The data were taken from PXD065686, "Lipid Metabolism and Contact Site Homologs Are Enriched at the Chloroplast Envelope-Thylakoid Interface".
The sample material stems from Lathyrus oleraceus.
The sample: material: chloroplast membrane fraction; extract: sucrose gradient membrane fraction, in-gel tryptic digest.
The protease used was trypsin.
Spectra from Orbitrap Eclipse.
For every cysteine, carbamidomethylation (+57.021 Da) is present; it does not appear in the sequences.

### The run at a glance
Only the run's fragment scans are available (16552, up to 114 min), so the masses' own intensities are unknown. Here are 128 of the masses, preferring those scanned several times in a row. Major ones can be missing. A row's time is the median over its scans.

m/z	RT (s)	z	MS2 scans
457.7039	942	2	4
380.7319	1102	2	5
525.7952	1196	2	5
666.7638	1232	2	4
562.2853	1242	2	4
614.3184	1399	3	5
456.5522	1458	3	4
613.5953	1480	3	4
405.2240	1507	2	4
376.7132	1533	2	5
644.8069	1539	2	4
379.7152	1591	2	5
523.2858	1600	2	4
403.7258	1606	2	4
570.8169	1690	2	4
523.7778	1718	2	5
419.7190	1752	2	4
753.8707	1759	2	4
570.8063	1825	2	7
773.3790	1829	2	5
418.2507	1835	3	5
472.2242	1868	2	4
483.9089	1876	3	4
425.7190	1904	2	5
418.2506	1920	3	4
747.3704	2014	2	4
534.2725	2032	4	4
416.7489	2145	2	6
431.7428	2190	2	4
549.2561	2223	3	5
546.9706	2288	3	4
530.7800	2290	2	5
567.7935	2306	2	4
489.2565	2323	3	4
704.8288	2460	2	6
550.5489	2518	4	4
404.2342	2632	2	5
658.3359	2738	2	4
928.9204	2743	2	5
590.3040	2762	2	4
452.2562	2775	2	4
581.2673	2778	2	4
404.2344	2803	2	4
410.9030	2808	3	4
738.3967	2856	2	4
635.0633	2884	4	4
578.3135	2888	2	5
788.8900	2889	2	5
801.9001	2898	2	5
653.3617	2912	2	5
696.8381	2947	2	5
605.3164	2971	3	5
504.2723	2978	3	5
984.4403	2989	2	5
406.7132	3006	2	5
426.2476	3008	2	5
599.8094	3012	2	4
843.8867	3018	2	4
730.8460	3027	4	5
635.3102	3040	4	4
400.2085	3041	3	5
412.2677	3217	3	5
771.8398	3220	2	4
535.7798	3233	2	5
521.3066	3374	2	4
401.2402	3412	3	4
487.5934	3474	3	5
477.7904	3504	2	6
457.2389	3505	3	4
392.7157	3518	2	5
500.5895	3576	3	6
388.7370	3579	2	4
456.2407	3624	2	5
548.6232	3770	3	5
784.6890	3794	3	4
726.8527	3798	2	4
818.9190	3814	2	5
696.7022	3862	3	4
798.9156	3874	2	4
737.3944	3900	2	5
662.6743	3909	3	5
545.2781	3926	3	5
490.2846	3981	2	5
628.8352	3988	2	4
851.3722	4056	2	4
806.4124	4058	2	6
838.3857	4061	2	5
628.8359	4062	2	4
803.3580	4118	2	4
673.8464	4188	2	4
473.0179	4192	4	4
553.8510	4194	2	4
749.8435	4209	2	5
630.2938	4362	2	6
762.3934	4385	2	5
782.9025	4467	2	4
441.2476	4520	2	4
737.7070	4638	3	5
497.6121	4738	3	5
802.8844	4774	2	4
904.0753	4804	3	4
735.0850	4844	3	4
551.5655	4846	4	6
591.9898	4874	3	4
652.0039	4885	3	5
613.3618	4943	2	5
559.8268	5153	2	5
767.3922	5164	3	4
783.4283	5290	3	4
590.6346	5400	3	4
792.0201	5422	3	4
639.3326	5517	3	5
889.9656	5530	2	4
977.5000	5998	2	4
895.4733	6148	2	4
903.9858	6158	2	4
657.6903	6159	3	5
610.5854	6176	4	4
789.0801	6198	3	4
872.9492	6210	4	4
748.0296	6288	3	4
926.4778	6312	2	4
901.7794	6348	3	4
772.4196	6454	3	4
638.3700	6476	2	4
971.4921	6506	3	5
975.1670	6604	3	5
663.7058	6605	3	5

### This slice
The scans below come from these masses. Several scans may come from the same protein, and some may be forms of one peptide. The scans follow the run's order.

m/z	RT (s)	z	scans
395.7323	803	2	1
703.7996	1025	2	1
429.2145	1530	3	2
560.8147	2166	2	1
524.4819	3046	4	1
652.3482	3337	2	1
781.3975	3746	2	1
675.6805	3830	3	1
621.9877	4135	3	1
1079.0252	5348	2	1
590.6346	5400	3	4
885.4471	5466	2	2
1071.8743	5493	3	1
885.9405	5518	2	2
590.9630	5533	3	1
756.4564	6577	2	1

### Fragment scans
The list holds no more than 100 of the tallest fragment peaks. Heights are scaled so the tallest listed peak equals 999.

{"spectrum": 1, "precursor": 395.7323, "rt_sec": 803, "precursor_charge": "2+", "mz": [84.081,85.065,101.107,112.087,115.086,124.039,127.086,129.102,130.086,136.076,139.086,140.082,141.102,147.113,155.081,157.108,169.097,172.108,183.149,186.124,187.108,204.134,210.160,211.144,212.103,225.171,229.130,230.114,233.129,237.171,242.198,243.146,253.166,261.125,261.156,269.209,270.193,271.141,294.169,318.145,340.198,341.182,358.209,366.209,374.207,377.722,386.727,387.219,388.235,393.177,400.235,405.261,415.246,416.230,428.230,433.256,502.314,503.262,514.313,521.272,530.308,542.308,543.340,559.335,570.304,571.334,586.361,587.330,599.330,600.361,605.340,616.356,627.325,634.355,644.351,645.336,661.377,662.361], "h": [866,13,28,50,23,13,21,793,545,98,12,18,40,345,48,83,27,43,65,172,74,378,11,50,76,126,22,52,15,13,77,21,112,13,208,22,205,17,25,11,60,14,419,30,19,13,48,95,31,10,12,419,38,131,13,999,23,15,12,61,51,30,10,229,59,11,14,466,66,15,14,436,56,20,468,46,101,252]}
Ranked matches:
- RLYPGGK | almost certain
What each peak is: K-NH3 immonium 84.08, K immonium 101.11, R-NH3 immonium 112.09, int PG-CO 127.09, y_1-H2O 129.10, y_1-NH3 130.09, Y immonium 136.08, y_1 147.11, int PG 155.08, y_2-H2O 186.12, y_2-NH3 187.11, y_2 204.13, int PGG 212.10, int YP-CO 233.13, a_2 242.20, y_3-H2O 243.15, b_2-NH3 253.17, int YP 261.13, y_3 261.16, b_2 270.19, b_5++ 294.17, int YPG 318.15, y_4-H2O 340.20, y_4-NH3 341.18, y_4 358.21, int LYP 374.21, p-H2O++ 386.73, p-NH3++ 387.22, a_3 405.26, b_3-H2O 415.25, b_3-NH3 416.23, b_3 433.26, a_4 502.31, y_5 521.27, b_4 530.31, a_5 559.34, b_5-NH3 570.30, b_5 587.33, a_6 616.36, b_6-NH3 627.33, y_6 634.36, b_6 644.35

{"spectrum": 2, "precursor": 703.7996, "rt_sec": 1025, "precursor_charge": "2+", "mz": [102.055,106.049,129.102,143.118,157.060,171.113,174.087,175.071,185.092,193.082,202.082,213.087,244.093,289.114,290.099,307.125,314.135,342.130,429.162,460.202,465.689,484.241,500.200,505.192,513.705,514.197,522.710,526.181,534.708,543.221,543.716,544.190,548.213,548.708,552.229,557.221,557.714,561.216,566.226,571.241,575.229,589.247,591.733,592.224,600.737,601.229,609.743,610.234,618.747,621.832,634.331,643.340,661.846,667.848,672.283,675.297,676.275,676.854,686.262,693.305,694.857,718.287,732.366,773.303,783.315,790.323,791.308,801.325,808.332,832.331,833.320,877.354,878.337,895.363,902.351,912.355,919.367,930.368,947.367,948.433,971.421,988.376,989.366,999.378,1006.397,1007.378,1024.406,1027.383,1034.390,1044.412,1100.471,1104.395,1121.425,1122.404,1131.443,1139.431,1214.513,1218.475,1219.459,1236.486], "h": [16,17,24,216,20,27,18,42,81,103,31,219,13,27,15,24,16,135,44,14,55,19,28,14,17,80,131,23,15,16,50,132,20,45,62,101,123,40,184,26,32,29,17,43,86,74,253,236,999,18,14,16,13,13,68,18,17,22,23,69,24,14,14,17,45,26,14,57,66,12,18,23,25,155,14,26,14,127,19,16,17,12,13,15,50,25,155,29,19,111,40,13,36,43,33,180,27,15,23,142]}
Ranked matches:
- GLPDESDKEENSS | almost certain
What each peak is: E immonium 102.06, y_1 106.05, a_2 143.12, b_2 171.11, int NS-CO 174.09, y_2-H2O 175.07, int PD-CO 185.09, y_2 193.08, int NS 202.08, int PD 213.09, int EN 244.09, y_3-H2O 289.11, y_3-NH3 290.10, y_3 307.13, int PDE 342.13, int PDES 429.16, int ESDK 460.20, int PDESD 544.19, y_10-H2O++ 561.22, y_11-H2O++ 609.74, y_11-NH3++ 610.23, y_11++ 618.75, int PDESDK 672.28, y_6-NH3 676.28, y_6 693.31, y_7-H2O 790.32, y_7-NH3 791.31, y_7 808.33, y_8-H2O 877.35, y_8-NH3 878.34, y_8 895.36, b_9 971.42, y_9-H2O 1006.40, y_9-NH3 1007.38, y_9 1024.41, b_10 1100.47, y_10-H2O 1121.43, y_10-NH3 1122.40, y_10 1139.43, b_11 1214.51, y_11-H2O 1218.48, y_11-NH3 1219.46, y_11 1236.49

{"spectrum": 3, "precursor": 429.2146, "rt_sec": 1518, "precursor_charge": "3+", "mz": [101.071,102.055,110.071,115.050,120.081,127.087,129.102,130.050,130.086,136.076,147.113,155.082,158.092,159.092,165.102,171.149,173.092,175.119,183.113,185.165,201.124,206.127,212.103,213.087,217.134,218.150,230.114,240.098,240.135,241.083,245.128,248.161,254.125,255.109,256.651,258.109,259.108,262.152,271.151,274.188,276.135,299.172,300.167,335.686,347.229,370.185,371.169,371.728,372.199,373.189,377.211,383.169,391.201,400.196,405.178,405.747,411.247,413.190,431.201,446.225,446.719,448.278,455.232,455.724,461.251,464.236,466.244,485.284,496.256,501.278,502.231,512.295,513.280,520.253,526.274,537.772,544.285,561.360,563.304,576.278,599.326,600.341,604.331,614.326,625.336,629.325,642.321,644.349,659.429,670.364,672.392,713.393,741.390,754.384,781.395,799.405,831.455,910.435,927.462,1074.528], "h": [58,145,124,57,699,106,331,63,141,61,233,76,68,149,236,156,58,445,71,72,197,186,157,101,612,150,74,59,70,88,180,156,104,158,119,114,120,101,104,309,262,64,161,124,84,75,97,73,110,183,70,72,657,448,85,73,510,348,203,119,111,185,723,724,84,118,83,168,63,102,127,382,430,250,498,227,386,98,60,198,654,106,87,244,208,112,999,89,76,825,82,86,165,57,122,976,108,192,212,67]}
Ranked matches:
- GGPFQEASTHVR | almost certain
What each peak is: Q immonium 101.07, E immonium 102.06, H immonium 110.07, b_2 115.05, F immonium 120.08, int GP-CO 127.09, int GP 155.08, y_1-NH3 158.09, y_1 175.12, y_3++ 206.13, b_3 212.10, int PF-CO 217.13, int QE-CO 230.11, int QE-H2O 240.10, int PF 245.13, y_4++ 256.65, int QE 258.11, y_2 274.19, int FQ 276.14, y_5++ 300.17, y_6++ 335.69, int PFQ 373.19, y_7-H2O++ 391.20, int FQE 405.18, y_3 411.25, y_8-H2O++ 455.23, y_8-NH3++ 455.72, y_8++ 464.24, int PFQE 502.23, y_4 512.30, y_9++ 537.77, y_5 599.33, y_6 670.36, y_7-H2O 781.40, y_7 799.41, y_8-NH3 910.44, y_8 927.46, y_9 1074.53

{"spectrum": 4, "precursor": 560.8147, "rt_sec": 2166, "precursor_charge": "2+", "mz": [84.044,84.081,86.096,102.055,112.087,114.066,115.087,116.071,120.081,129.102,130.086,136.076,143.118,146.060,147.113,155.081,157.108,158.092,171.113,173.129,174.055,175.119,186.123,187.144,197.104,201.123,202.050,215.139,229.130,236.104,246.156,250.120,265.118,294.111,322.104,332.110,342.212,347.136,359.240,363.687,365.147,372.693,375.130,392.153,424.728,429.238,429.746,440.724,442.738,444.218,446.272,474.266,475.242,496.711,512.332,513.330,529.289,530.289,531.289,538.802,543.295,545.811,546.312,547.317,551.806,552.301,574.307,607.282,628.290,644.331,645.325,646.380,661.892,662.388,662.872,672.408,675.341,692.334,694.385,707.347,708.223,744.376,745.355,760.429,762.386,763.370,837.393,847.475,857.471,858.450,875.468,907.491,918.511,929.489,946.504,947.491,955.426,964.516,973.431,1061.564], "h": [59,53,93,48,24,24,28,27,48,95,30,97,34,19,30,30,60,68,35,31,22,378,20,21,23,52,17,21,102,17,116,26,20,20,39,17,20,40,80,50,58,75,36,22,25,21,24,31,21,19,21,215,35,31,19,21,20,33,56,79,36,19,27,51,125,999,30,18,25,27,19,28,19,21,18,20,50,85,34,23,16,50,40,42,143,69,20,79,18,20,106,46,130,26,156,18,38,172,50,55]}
Ranked matches:
- RGFNVTSIAR | almost certain
What each peak is: L/I immonium 86.10, R-NH3 immonium 112.09, F immonium 120.08, y_1-H2O 157.11, y_1-NH3 158.09, int VT-CO 173.13, y_1 175.12, b_2-NH3 197.10, int VT 201.12, y_2-NH3 229.13, y_2 246.16, y_3-NH3 342.21, y_3 359.24, b_7-H2O++ 372.69, y_4-NH3 429.24, y_4 446.27, b_4 475.24, y_5-NH3 530.29, a_5 546.31, y_5 547.32, p-H2O++ 551.81, p-NH3++ 552.30, b_5 574.31, y_6 646.38, b_7-H2O 744.38, b_7-NH3 745.36, y_7 760.43, b_7 762.39, a_8 847.48, b_8-H2O 857.47, b_8-NH3 858.45, b_8 875.47, y_8 907.49, a_9 918.51, b_9-NH3 929.49, b_9 946.50, y_9-NH3 947.49, y_9 964.52

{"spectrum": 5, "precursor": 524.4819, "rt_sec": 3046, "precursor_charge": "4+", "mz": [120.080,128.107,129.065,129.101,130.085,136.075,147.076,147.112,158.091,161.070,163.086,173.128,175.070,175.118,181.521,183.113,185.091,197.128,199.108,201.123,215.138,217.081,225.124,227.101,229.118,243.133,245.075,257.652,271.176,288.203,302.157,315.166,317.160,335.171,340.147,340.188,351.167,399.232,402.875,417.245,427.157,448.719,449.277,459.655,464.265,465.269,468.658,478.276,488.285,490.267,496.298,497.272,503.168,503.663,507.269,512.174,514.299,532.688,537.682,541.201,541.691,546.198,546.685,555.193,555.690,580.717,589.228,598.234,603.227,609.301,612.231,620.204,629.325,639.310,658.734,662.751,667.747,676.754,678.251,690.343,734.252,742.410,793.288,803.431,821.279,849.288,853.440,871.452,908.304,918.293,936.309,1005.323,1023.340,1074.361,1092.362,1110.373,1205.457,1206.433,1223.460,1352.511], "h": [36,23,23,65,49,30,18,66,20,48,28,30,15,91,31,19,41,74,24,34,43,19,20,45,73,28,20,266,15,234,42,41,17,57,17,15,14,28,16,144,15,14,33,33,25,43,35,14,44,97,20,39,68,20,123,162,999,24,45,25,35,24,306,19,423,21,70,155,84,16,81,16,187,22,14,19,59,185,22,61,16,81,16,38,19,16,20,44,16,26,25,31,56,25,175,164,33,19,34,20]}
Ranked matches: no confident match

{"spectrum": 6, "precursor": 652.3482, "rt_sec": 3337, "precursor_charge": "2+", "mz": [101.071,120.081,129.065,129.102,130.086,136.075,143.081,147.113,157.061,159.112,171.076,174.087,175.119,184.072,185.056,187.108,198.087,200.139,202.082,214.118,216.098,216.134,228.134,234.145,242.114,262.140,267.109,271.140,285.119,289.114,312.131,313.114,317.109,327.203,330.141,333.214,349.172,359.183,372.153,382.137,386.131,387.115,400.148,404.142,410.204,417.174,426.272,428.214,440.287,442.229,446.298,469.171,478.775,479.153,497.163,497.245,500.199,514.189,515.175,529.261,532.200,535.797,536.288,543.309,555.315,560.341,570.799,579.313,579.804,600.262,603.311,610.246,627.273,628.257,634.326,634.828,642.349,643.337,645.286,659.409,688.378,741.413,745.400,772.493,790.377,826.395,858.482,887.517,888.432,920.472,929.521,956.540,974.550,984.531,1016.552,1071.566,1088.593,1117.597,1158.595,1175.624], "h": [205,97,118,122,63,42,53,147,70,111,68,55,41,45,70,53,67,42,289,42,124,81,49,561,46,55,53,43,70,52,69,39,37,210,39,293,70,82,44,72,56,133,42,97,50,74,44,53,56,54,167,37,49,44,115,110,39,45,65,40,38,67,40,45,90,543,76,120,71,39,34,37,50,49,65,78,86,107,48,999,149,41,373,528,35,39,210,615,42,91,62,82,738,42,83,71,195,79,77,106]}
Ranked matches:
- GASNSDIVNLVSK | almost certain
What each peak is: a_2 101.07, b_2 129.07, y_1-H2O 129.10, y_1-NH3 130.09, y_1 147.11, int VS-CO 159.11, int SN-CO 174.09, int SN-H2O 184.07, int VS 187.11, b_3-H2O 198.09, int NL-CO 200.14, int SN 202.08, int VN 214.12, b_3 216.10, y_2-H2O 216.13, int NL 228.13, y_2 234.15, int SNS 289.11, b_4-H2O 312.13, b_4-NH3 313.11, int NSD 317.11, int IVN 327.20, b_4 330.14, y_3 333.21, b_5-NH3 400.15, int SNSD 404.14, b_5 417.17, int VNLV 426.27, int IVNL 440.29, int DIVN 442.23, y_4 446.30, y_9-H2O++ 478.78, b_6-H2O 514.19, b_6-NH3 515.18, b_6 532.20, y_10-H2O++ 535.80, y_10-NH3++ 536.29, y_5-NH3 543.31, y_5 560.34, y_11-H2O++ 579.31, y_11-NH3++ 579.80, b_7-H2O 627.27, b_7-NH3 628.26, p-H2O++ 643.34, b_7 645.29, y_6 659.41, y_7 772.49, y_8 887.52, y_9-H2O 956.54, y_9 974.55, y_10-NH3 1071.57, y_10 1088.59, y_11-NH3 1158.60, y_11 1175.62

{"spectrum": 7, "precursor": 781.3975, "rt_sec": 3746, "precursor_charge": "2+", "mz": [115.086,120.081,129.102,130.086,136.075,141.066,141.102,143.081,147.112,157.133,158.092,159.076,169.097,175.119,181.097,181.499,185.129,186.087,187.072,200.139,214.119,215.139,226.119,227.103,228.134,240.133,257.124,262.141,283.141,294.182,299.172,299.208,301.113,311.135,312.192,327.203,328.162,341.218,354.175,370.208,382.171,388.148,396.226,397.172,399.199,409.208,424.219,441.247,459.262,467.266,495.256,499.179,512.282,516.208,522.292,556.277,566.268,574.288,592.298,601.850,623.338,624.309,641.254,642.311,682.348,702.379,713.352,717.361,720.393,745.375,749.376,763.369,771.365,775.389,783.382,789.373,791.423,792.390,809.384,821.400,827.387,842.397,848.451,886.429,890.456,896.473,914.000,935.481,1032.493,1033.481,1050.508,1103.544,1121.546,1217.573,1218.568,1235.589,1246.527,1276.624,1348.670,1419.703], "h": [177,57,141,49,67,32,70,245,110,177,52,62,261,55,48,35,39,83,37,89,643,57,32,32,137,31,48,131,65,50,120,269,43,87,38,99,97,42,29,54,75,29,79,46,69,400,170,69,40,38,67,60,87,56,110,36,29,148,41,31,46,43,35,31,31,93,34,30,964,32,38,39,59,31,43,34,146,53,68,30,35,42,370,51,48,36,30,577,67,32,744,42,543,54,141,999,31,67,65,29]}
Ranked matches:
- AAAINADSGAPTIFDK | almost certain
What each peak is: a_2 115.09, F immonium 120.08, y_1-H2O 129.10, y_1-NH3 130.09, int AP-CO 141.10, b_2 143.08, y_1 147.11, int AI-CO 157.13, int NA-CO 158.09, int AD-CO 159.08, int AP 169.10, int AI 185.13, int NA 186.09, int AD 187.07, int IN-CO 200.14, b_3 214.12, int TI 215.14, int GAP 226.12, int IN 228.13, y_2 262.14, int PTI-H2O 294.18, int AIN 299.17, a_4 299.21, int NAD 301.11, int PTI 312.19, b_4 327.20, int AAIN 370.21, int NADS 388.15, y_3 409.21, b_5-NH3 424.22, b_5 441.25, int PTIF 459.26, b_6-NH3 495.26, b_6 512.28, y_4 522.29, int PTIFD 574.29, y_5 623.34, y_6-H2O 702.38, y_6 720.39, b_9 771.37, y_7 791.42, b_10 842.40, y_8 848.45, y_9 935.48, y_10-H2O 1032.49, y_10-NH3 1033.48, y_10 1050.51, y_11-H2O 1103.54, y_11 1121.55, y_12-H2O 1217.57, y_12-NH3 1218.57, y_12 1235.59, y_13 1348.67, y_14 1419.70

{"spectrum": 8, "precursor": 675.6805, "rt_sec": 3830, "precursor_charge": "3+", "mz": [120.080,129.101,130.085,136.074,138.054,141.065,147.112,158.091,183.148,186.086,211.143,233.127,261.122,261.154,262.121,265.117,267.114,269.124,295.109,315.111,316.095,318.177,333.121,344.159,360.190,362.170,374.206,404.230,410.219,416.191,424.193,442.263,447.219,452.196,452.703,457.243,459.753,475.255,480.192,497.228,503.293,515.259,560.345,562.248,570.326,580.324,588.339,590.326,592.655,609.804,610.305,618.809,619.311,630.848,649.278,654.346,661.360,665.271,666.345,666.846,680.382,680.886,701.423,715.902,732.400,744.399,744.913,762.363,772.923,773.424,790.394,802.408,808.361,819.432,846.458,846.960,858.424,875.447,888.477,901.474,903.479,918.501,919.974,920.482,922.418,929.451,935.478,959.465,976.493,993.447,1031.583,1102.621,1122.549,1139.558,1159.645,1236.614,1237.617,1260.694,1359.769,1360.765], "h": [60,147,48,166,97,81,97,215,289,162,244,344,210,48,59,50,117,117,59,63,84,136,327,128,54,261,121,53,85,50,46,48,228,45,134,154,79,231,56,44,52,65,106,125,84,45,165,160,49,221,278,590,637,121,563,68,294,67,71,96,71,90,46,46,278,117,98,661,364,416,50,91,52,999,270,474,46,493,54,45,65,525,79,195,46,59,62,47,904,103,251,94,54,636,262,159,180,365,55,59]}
Ranked matches: none found
Several fragments fit a peptide of similar m/z: LPYTLLSDEGNK/2 at m/z 675.35, with y_1 147.11, b_2 211.14, y_2 261.15, y_3 318.18, b_3 374.21, y_4 447.22, b_4 475.26, y_5 562.25, b_5 588.34, y_6 649.28, b_6 701.42, y_7 762.36, y_8 875.45, b_8 903.48, y_9 976.49, y_10 1139.56, y_11 1236.61

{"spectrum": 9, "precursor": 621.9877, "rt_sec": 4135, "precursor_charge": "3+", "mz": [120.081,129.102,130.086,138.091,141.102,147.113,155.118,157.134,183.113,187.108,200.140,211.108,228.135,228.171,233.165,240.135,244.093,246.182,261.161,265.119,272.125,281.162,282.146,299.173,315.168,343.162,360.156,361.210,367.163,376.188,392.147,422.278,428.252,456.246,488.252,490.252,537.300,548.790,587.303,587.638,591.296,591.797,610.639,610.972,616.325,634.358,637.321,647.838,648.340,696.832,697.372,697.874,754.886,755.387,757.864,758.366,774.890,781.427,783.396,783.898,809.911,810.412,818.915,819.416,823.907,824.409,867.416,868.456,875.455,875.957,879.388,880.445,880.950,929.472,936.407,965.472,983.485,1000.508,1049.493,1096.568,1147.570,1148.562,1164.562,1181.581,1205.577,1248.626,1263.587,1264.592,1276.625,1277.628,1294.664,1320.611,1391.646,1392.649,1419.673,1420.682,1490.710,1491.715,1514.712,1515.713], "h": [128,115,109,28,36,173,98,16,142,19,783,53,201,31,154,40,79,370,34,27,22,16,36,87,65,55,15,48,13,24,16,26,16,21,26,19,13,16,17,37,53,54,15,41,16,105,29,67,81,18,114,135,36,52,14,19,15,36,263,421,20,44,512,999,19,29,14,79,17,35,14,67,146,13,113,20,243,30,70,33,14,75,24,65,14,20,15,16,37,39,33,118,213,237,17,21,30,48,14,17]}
Ranked matches:
- NLAGDVIGTRTEFEDVK | almost certain
What each peak is: F immonium 120.08, y_1-H2O 129.10, y_1-NH3 130.09, y_1 147.11, a_2 200.14, b_2-NH3 211.11, b_2 228.14, y_2-H2O 228.17, int AGD 244.09, y_2 246.18, int GDV 272.13, b_3-H2O 281.16, b_3-NH3 282.15, b_3 299.17, int AGDV 343.16, y_3 361.21, int FED 392.15, y_4 490.25, y_10++ 591.30, y_10++ isotope 591.80, y_5 637.32, y_11++ 647.84, y_11++ isotope 648.34, y_12++ 697.37, y_12++ isotope 697.87, y_13++ 754.89, y_13++ isotope 755.39, y_14-NH3++ 774.89, y_14++ 783.40, y_14++ isotope 783.90, y_15-H2O++ 809.91, y_15++ 818.92, y_15++ isotope 819.42, y_7 867.42, y_16++ 875.46, y_10-NH3 1164.56, y_10 1181.58, y_11 1294.66
Likely also present: FLDSFPDFKK/2 at m/z 622.32, with b_2 261.16, b_3 376.19, y_3 422.28, y_5 634.36, y_6 781.43, y_7 868.46, y_8 983.49, y_9 1096.57

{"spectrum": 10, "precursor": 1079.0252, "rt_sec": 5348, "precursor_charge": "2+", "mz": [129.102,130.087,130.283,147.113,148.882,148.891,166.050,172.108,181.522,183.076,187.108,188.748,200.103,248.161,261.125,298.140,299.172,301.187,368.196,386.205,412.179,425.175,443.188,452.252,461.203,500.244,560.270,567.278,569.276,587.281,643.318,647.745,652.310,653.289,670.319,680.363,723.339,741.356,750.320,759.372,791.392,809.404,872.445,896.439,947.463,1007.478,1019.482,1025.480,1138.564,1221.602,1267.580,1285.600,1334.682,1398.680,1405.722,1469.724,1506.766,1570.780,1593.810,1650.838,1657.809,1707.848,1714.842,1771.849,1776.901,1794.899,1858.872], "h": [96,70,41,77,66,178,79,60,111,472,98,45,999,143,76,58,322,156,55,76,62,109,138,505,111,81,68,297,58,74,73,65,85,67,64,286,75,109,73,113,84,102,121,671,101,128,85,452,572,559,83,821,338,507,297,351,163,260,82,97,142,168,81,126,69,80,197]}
Ranked matches:
- AQVSGGSTAIM(+15.99)LESELDGFTK | almost certain
What each peak is: y_1-H2O 129.10, y_1-NH3 130.09, y_1 147.11, a_2 172.11, b_2-NH3 183.08, int VS 187.11, b_2 200.10, y_2 248.16, int IM(+15.99) 261.13, b_3 299.17, b_4-H2O 368.20, b_4 386.21, y_4 452.25, b_6 500.24, y_5 567.28, b_7-H2O 569.28, b_7 587.28, b_8-H2O 670.32, y_6 680.36, b_9-H2O 741.36, b_9 759.37, y_7-H2O 791.39, y_7 809.40, b_10 872.45, y_8 896.44, y_9-H2O 1007.48, b_11 1019.48, y_9 1025.48, y_10 1138.56, y_11-CH4SO 1221.60, y_11-H2O 1267.58, y_11 1285.60, y_12-CH4SO 1334.68, y_12 1398.68, y_13-CH4SO 1405.72, y_13 1469.72, y_14-CH4SO 1506.77, y_14 1570.78, y_15-CH4SO 1593.81, y_15 1657.81, y_17-CH4SO 1707.85, y_16 1714.84, y_17 1771.85, y_18 1858.87

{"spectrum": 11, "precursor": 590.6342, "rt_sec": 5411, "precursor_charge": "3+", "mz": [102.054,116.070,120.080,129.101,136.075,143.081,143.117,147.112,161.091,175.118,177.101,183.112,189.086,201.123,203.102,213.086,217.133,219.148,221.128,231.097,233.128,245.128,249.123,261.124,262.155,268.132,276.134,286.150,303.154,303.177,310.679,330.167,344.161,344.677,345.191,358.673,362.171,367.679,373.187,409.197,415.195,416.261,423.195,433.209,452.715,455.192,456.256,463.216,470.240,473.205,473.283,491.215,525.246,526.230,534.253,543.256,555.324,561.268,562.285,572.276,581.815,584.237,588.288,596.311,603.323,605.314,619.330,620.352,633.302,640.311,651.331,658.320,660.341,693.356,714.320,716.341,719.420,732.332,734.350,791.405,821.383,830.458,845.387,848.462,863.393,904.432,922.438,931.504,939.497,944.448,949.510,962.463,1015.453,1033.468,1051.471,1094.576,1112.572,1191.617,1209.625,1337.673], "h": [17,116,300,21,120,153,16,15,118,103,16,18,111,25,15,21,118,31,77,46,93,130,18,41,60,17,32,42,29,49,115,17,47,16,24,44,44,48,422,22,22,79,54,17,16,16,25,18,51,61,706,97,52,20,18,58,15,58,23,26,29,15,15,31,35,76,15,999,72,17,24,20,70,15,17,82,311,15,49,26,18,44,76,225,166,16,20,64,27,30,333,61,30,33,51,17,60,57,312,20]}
Ranked matches:
- STPFQPYTEVFGLQR | almost certain
What each peak is: E immonium 102.05, F immonium 120.08, Y immonium 136.08, a_2 161.09, y_1 175.12, b_2 189.09, int TE-CO 203.10, int TE-H2O 213.09, int PF-CO 217.13, int TE 231.10, int PY-CO 233.13, int PF 245.13, int PY 261.12, b_3-H2O 268.13, int FQ 276.13, y_2-NH3 286.15, y_2 303.18, y_5++ 310.68, int TEV 330.17, int PYT-H2O 344.16, int PYT 362.17, int PFQ 373.19, b_4-H2O 415.20, y_3 416.26, b_4 433.21, y_4-NH3 456.26, int PFQP 470.24, y_4 473.28, int PYTE 491.22, b_5-H2O 543.26, b_5 561.27, y_10-H2O++ 596.31, y_5-NH3 603.32, y_10++ 605.31, y_5 620.35, int PFQPY 633.30, b_6-H2O 640.31, b_6 658.32, y_11-H2O++ 660.34, y_6 719.42, int PFQPYT 734.35, y_13++ 791.41, b_7 821.38, y_7-H2O 830.46, y_7 848.46, b_8 922.44, y_8-H2O 931.50, y_8 949.51, b_9-H2O 1033.47, b_9 1051.47, y_9 1112.57, y_10-H2O 1191.62, y_10 1209.63, y_11 1337.67

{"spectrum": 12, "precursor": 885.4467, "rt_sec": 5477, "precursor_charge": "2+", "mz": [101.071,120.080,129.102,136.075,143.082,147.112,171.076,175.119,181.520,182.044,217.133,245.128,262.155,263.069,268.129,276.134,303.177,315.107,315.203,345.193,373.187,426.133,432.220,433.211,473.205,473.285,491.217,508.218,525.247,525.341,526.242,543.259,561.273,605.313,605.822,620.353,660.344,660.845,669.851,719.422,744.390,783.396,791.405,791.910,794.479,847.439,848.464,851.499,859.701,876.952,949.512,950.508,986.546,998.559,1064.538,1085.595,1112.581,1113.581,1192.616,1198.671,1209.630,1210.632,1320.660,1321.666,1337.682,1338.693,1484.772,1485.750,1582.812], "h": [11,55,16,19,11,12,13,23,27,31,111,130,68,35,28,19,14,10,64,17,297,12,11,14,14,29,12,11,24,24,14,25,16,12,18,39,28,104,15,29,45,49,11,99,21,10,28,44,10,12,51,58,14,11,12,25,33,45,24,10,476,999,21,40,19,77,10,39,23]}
Same neutral mass as scan 11, at another charge. The peaks in common include that scan's y_6, y_7, y_8, y_9, y_10, y_10++, y_11 and y_13++.
Ranked matches:
- STPFQPYTEVFGLQR | almost certain
What each peak is: Q immonium 101.07, F immonium 120.08, Y immonium 136.08, b_2-H2O 171.08, y_1 175.12, b_3-H2O 268.13, y_2 303.18, int PFQ 373.19, b_4 433.21, y_4 473.29, int PYTE 491.22, b_5-H2O 543.26, b_5 561.27, y_10++ 605.31, y_5 620.35, y_11-H2O++ 660.34, y_11-NH3++ 660.85, y_6 719.42, y_13++ 791.41, y_7 848.46, y_8 949.51, y_8 isotope 950.51, y_9 1112.58, y_9 isotope 1113.58, y_10-NH3 1192.62, y_10 1209.63, y_11-NH3 1320.66, y_11 1337.68, y_12 1484.77

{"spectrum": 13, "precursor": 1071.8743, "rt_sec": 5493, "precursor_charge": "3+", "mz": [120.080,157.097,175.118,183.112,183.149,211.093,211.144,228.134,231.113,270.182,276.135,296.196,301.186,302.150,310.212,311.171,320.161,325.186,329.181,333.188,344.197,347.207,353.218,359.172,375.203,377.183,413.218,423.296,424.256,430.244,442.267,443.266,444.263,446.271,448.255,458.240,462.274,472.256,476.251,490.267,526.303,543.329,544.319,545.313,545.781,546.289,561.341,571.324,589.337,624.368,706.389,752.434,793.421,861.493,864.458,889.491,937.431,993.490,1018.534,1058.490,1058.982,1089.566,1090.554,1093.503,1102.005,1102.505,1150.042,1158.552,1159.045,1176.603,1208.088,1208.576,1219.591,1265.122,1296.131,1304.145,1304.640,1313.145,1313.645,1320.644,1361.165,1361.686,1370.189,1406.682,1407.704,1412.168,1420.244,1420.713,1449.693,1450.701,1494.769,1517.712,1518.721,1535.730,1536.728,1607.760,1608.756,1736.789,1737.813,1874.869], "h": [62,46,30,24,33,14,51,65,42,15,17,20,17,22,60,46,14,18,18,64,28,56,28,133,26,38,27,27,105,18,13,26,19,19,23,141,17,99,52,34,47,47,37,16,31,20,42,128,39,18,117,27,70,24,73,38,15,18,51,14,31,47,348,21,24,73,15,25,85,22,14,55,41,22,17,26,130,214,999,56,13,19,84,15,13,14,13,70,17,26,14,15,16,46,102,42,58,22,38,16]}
Ranked matches:
- VGAFTIPLVLSNQHEASETEPEASPYIGTR | almost certain
What each peak is: F immonium 120.08, b_2 157.10, y_1 175.12, b_3 228.13, int GAF 276.14, int AFT-H2O 302.15, int PLV 310.21, int AFT 320.16, y_3 333.19, a_4 347.21, b_4 375.20, int GAFT 377.18, int IPLV 423.30, y_4 446.27, a_5 448.26, b_5-H2O 458.24, b_5 476.25, y_10++ 545.78, a_6 561.34, b_6-H2O 571.32, b_6 589.34, int PLVLSN 624.37, y_6 706.39, y_7 793.42, y_8 864.46, y_17++ 937.43, y_9 993.49, y_19++ 1058.49, y_19++ isotope 1058.98, y_10 1090.55, y_20-NH3++ 1093.50, y_20++ 1102.01, y_21-NH3++ 1150.04, y_21++ 1158.55, y_22++ 1208.09, y_11 1219.59, y_24-H2O++ 1304.15, y_24-NH3++ 1304.64, y_24++ 1313.15, y_12 1320.64, y_25-NH3++ 1361.17, y_13 1449.69, y_13 isotope 1450.70, y_14-H2O 1518.72, y_14 1536.73, y_15 1607.76, y_15 isotope 1608.76, y_16 1736.79

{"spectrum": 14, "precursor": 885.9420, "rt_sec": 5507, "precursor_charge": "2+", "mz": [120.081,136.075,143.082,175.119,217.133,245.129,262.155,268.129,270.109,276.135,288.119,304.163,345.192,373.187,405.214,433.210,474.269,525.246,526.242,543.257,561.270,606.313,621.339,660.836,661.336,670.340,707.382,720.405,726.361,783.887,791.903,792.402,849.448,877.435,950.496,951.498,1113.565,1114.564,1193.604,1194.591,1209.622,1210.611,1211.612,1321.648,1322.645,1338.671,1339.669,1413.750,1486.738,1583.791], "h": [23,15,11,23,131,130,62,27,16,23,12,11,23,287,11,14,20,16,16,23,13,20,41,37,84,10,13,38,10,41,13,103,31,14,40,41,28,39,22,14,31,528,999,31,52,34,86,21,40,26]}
Relative to scan 11, the neutral mass is about 0.99 Da heavier. The peaks in common include that scan's b_4, b_5 and y_1. Shifted by that mass: scan 11's y_2 to 304.16, y_4 to 474.27, y_5 to 621.34, y_6 to 720.41, y_7 to 849.45.
Ranked matches:
- STPFQPYTEVFGLQ(+0.98)R | almost certain
What each peak is: F immonium 120.08, Y immonium 136.08, y_1 175.12, b_3-H2O 268.13, y_2 304.16, int PFQ 373.19, a_4 405.21, b_4 433.21, y_4 474.27, b_5-H2O 543.26, b_5 561.27, y_5 621.34, y_11-H2O++ 660.84, y_11-NH3++ 661.34, y_6 720.41, y_13++ 791.90, y_7 849.45, p-NH3++ 877.44, y_8 950.50, y_8 isotope 951.50, y_9 1113.57, y_10 1210.61, y_11-NH3 1321.65, y_11 1338.67

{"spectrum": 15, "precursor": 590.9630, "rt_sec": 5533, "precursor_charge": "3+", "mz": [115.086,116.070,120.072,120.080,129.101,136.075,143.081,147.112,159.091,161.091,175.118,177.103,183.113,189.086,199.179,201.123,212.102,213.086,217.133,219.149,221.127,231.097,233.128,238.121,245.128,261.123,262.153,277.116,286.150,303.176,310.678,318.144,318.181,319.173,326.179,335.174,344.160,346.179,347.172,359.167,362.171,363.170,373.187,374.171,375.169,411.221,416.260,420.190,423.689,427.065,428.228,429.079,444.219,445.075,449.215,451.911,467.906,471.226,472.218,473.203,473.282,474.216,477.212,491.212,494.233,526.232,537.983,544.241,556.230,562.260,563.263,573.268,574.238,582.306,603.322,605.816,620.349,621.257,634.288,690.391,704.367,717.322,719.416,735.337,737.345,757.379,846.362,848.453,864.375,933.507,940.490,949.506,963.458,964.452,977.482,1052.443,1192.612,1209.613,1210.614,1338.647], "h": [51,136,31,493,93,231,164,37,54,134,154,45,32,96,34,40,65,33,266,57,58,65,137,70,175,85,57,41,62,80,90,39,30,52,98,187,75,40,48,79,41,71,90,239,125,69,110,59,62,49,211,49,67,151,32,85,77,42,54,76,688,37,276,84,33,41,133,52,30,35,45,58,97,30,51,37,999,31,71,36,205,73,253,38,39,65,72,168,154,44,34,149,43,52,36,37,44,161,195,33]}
Compared with scan 11, this peptide measures about 0.99 Da heavier. Recurring here: scan 11's y_3, y_4, y_5, y_5++, y_6, y_7, y_8 and y_10. Shifted by that mass: that scan's b_9 to 1052.44.
Ranked matches:
- STPFQ(+0.98)PYTEVFGLQR | highly likely
What each peak is: F immonium 120.08, Y immonium 136.08, a_2 161.09, y_1 175.12, b_2 189.09, y_2-NH3 286.15, y_2 303.18, y_5++ 310.68, int FGL 318.18, int PYT-H2O 344.16, int PYT 362.17, int PFQ(+0.98) 374.17, y_3 416.26, y_4 473.28, int Q(+0.98)PYT 491.21, b_5-H2O 544.24, y_5-NH3 603.32, y_5 620.35, int PFQ(+0.98)PY 634.29, y_6 719.42, int PYTEVF 737.35, y_7 848.45, y_8 949.51, b_9 1052.44, y_10 1209.61, y_10 isotope 1210.61

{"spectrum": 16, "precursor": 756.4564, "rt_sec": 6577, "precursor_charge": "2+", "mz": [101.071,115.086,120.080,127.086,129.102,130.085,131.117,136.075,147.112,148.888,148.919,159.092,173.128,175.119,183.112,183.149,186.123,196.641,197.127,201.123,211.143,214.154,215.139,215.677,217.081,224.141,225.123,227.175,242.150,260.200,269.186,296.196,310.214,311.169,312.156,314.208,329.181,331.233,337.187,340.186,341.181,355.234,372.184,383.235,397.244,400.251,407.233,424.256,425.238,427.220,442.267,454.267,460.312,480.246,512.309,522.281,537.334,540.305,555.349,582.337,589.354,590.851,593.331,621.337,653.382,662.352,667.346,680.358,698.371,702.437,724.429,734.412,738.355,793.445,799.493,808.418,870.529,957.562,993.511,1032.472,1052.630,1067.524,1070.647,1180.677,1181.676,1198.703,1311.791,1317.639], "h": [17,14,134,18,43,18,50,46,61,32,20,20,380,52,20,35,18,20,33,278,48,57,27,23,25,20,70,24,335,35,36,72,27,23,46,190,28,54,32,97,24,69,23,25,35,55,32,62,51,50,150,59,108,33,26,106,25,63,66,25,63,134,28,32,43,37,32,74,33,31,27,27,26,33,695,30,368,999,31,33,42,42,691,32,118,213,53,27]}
Ranked matches:
- SLLQLSAPLESLIK | almost certain
What each peak is: Q immonium 101.07, y_1-H2O 129.10, y_1-NH3 130.09, y_1 147.11, a_2 173.13, b_2-H2O 183.11, int PL-CO 183.15, b_2 201.12, int PL 211.14, int LQ-CO 214.15, int ES 217.08, int LL 227.18, int LQ 242.15, y_2 260.20, b_3-H2O 296.20, int QLS-H2O 311.17, b_3 314.21, int QLS 329.18, int PLE 340.19, int LLQ 355.23, y_7++ 400.25, b_4-H2O 424.26, b_4-NH3 425.24, int PLES 427.22, b_4 442.27, y_4 460.31, b_5-H2O 537.33, int PLESL 540.31, b_5 555.35, y_5 589.35, y_11-H2O++ 590.85, y_6 702.44, b_8-NH3 793.45, y_7 799.49, y_8 870.53, y_9 957.56, y_10-H2O 1052.63, y_10 1070.65, y_11-NH3 1181.68, y_11 1198.70, y_12 1311.79

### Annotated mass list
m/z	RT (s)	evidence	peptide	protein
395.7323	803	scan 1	RLYPGGK	Chlorophyll a-b binding protein, chloroplastic (A0A9D5A3V3)
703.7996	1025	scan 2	GLPDESDKEENSS	rpl22
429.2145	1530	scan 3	GGPFQEASTHVR	Uncharacterized protein (A0A9D5AC14)
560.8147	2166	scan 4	RGFNVTSIAR	Divinyl chlorophyllide a 8-vinyl-reductase, chloroplastic (A0A9D5H074)
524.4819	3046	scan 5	unassigned	-
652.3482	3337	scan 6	GASNSDIVNLVSK	mTERF protein (A0A9D4XPB4)
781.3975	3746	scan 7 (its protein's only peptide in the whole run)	AAAINADSGAPTIFDK	14 kDa zinc-binding protein (A0A9D4VNC6) (rests on one peptide)
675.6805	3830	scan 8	unassigned	-
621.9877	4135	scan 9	NLAGDVIGTRTEFEDVK	Chlorophyll a-b binding protein, chloroplastic (A0A9D5A3V3)
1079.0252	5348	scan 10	AQVSGGSTAIM(+15.99)LESELDGFTK	Uncharacterized protein (A0A9D5AC14)
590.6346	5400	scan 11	STPFQPYTEVFGLQR	Chlorophyll a-b binding protein, chloroplastic (A0A9D5A3V3)
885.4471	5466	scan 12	STPFQPYTEVFGLQR	Chlorophyll a-b binding protein, chloroplastic (A0A9D5A3V3)
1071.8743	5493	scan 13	VGAFTIPLVLSNQHEASETEPEASPYIGTR	Uncharacterized protein (A0A9D5AC14)
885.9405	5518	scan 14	STPFQPYTEVFGLQ(+0.98)R	Chlorophyll a-b binding protein, chloroplastic (A0A9D5A3V3)
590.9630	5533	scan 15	STPFQ(+0.98)PYTEVFGLQR	Chlorophyll a-b binding protein, chloroplastic (A0A9D5A3V3)
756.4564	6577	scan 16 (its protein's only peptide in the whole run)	SLLQLSAPLESLIK	LETM1-like protein (A0A9D5B040) (rests on one peptide)

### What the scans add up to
- Scans 1, 9, 11, 12, 14 and 15: 3 peptides of Chlorophyll a-b binding protein, chloroplastic (KIW84_076717, A0A9D5A3V3). These scans cover residues 105-136 and 216-222 of its 291 residues.
- Scans 3, 10 and 13: 3 peptides of Uncharacterized protein (KIW84_050406, A0A9D5AC14). These scans cover residues 65-76 and 275-325 of its 409 residues.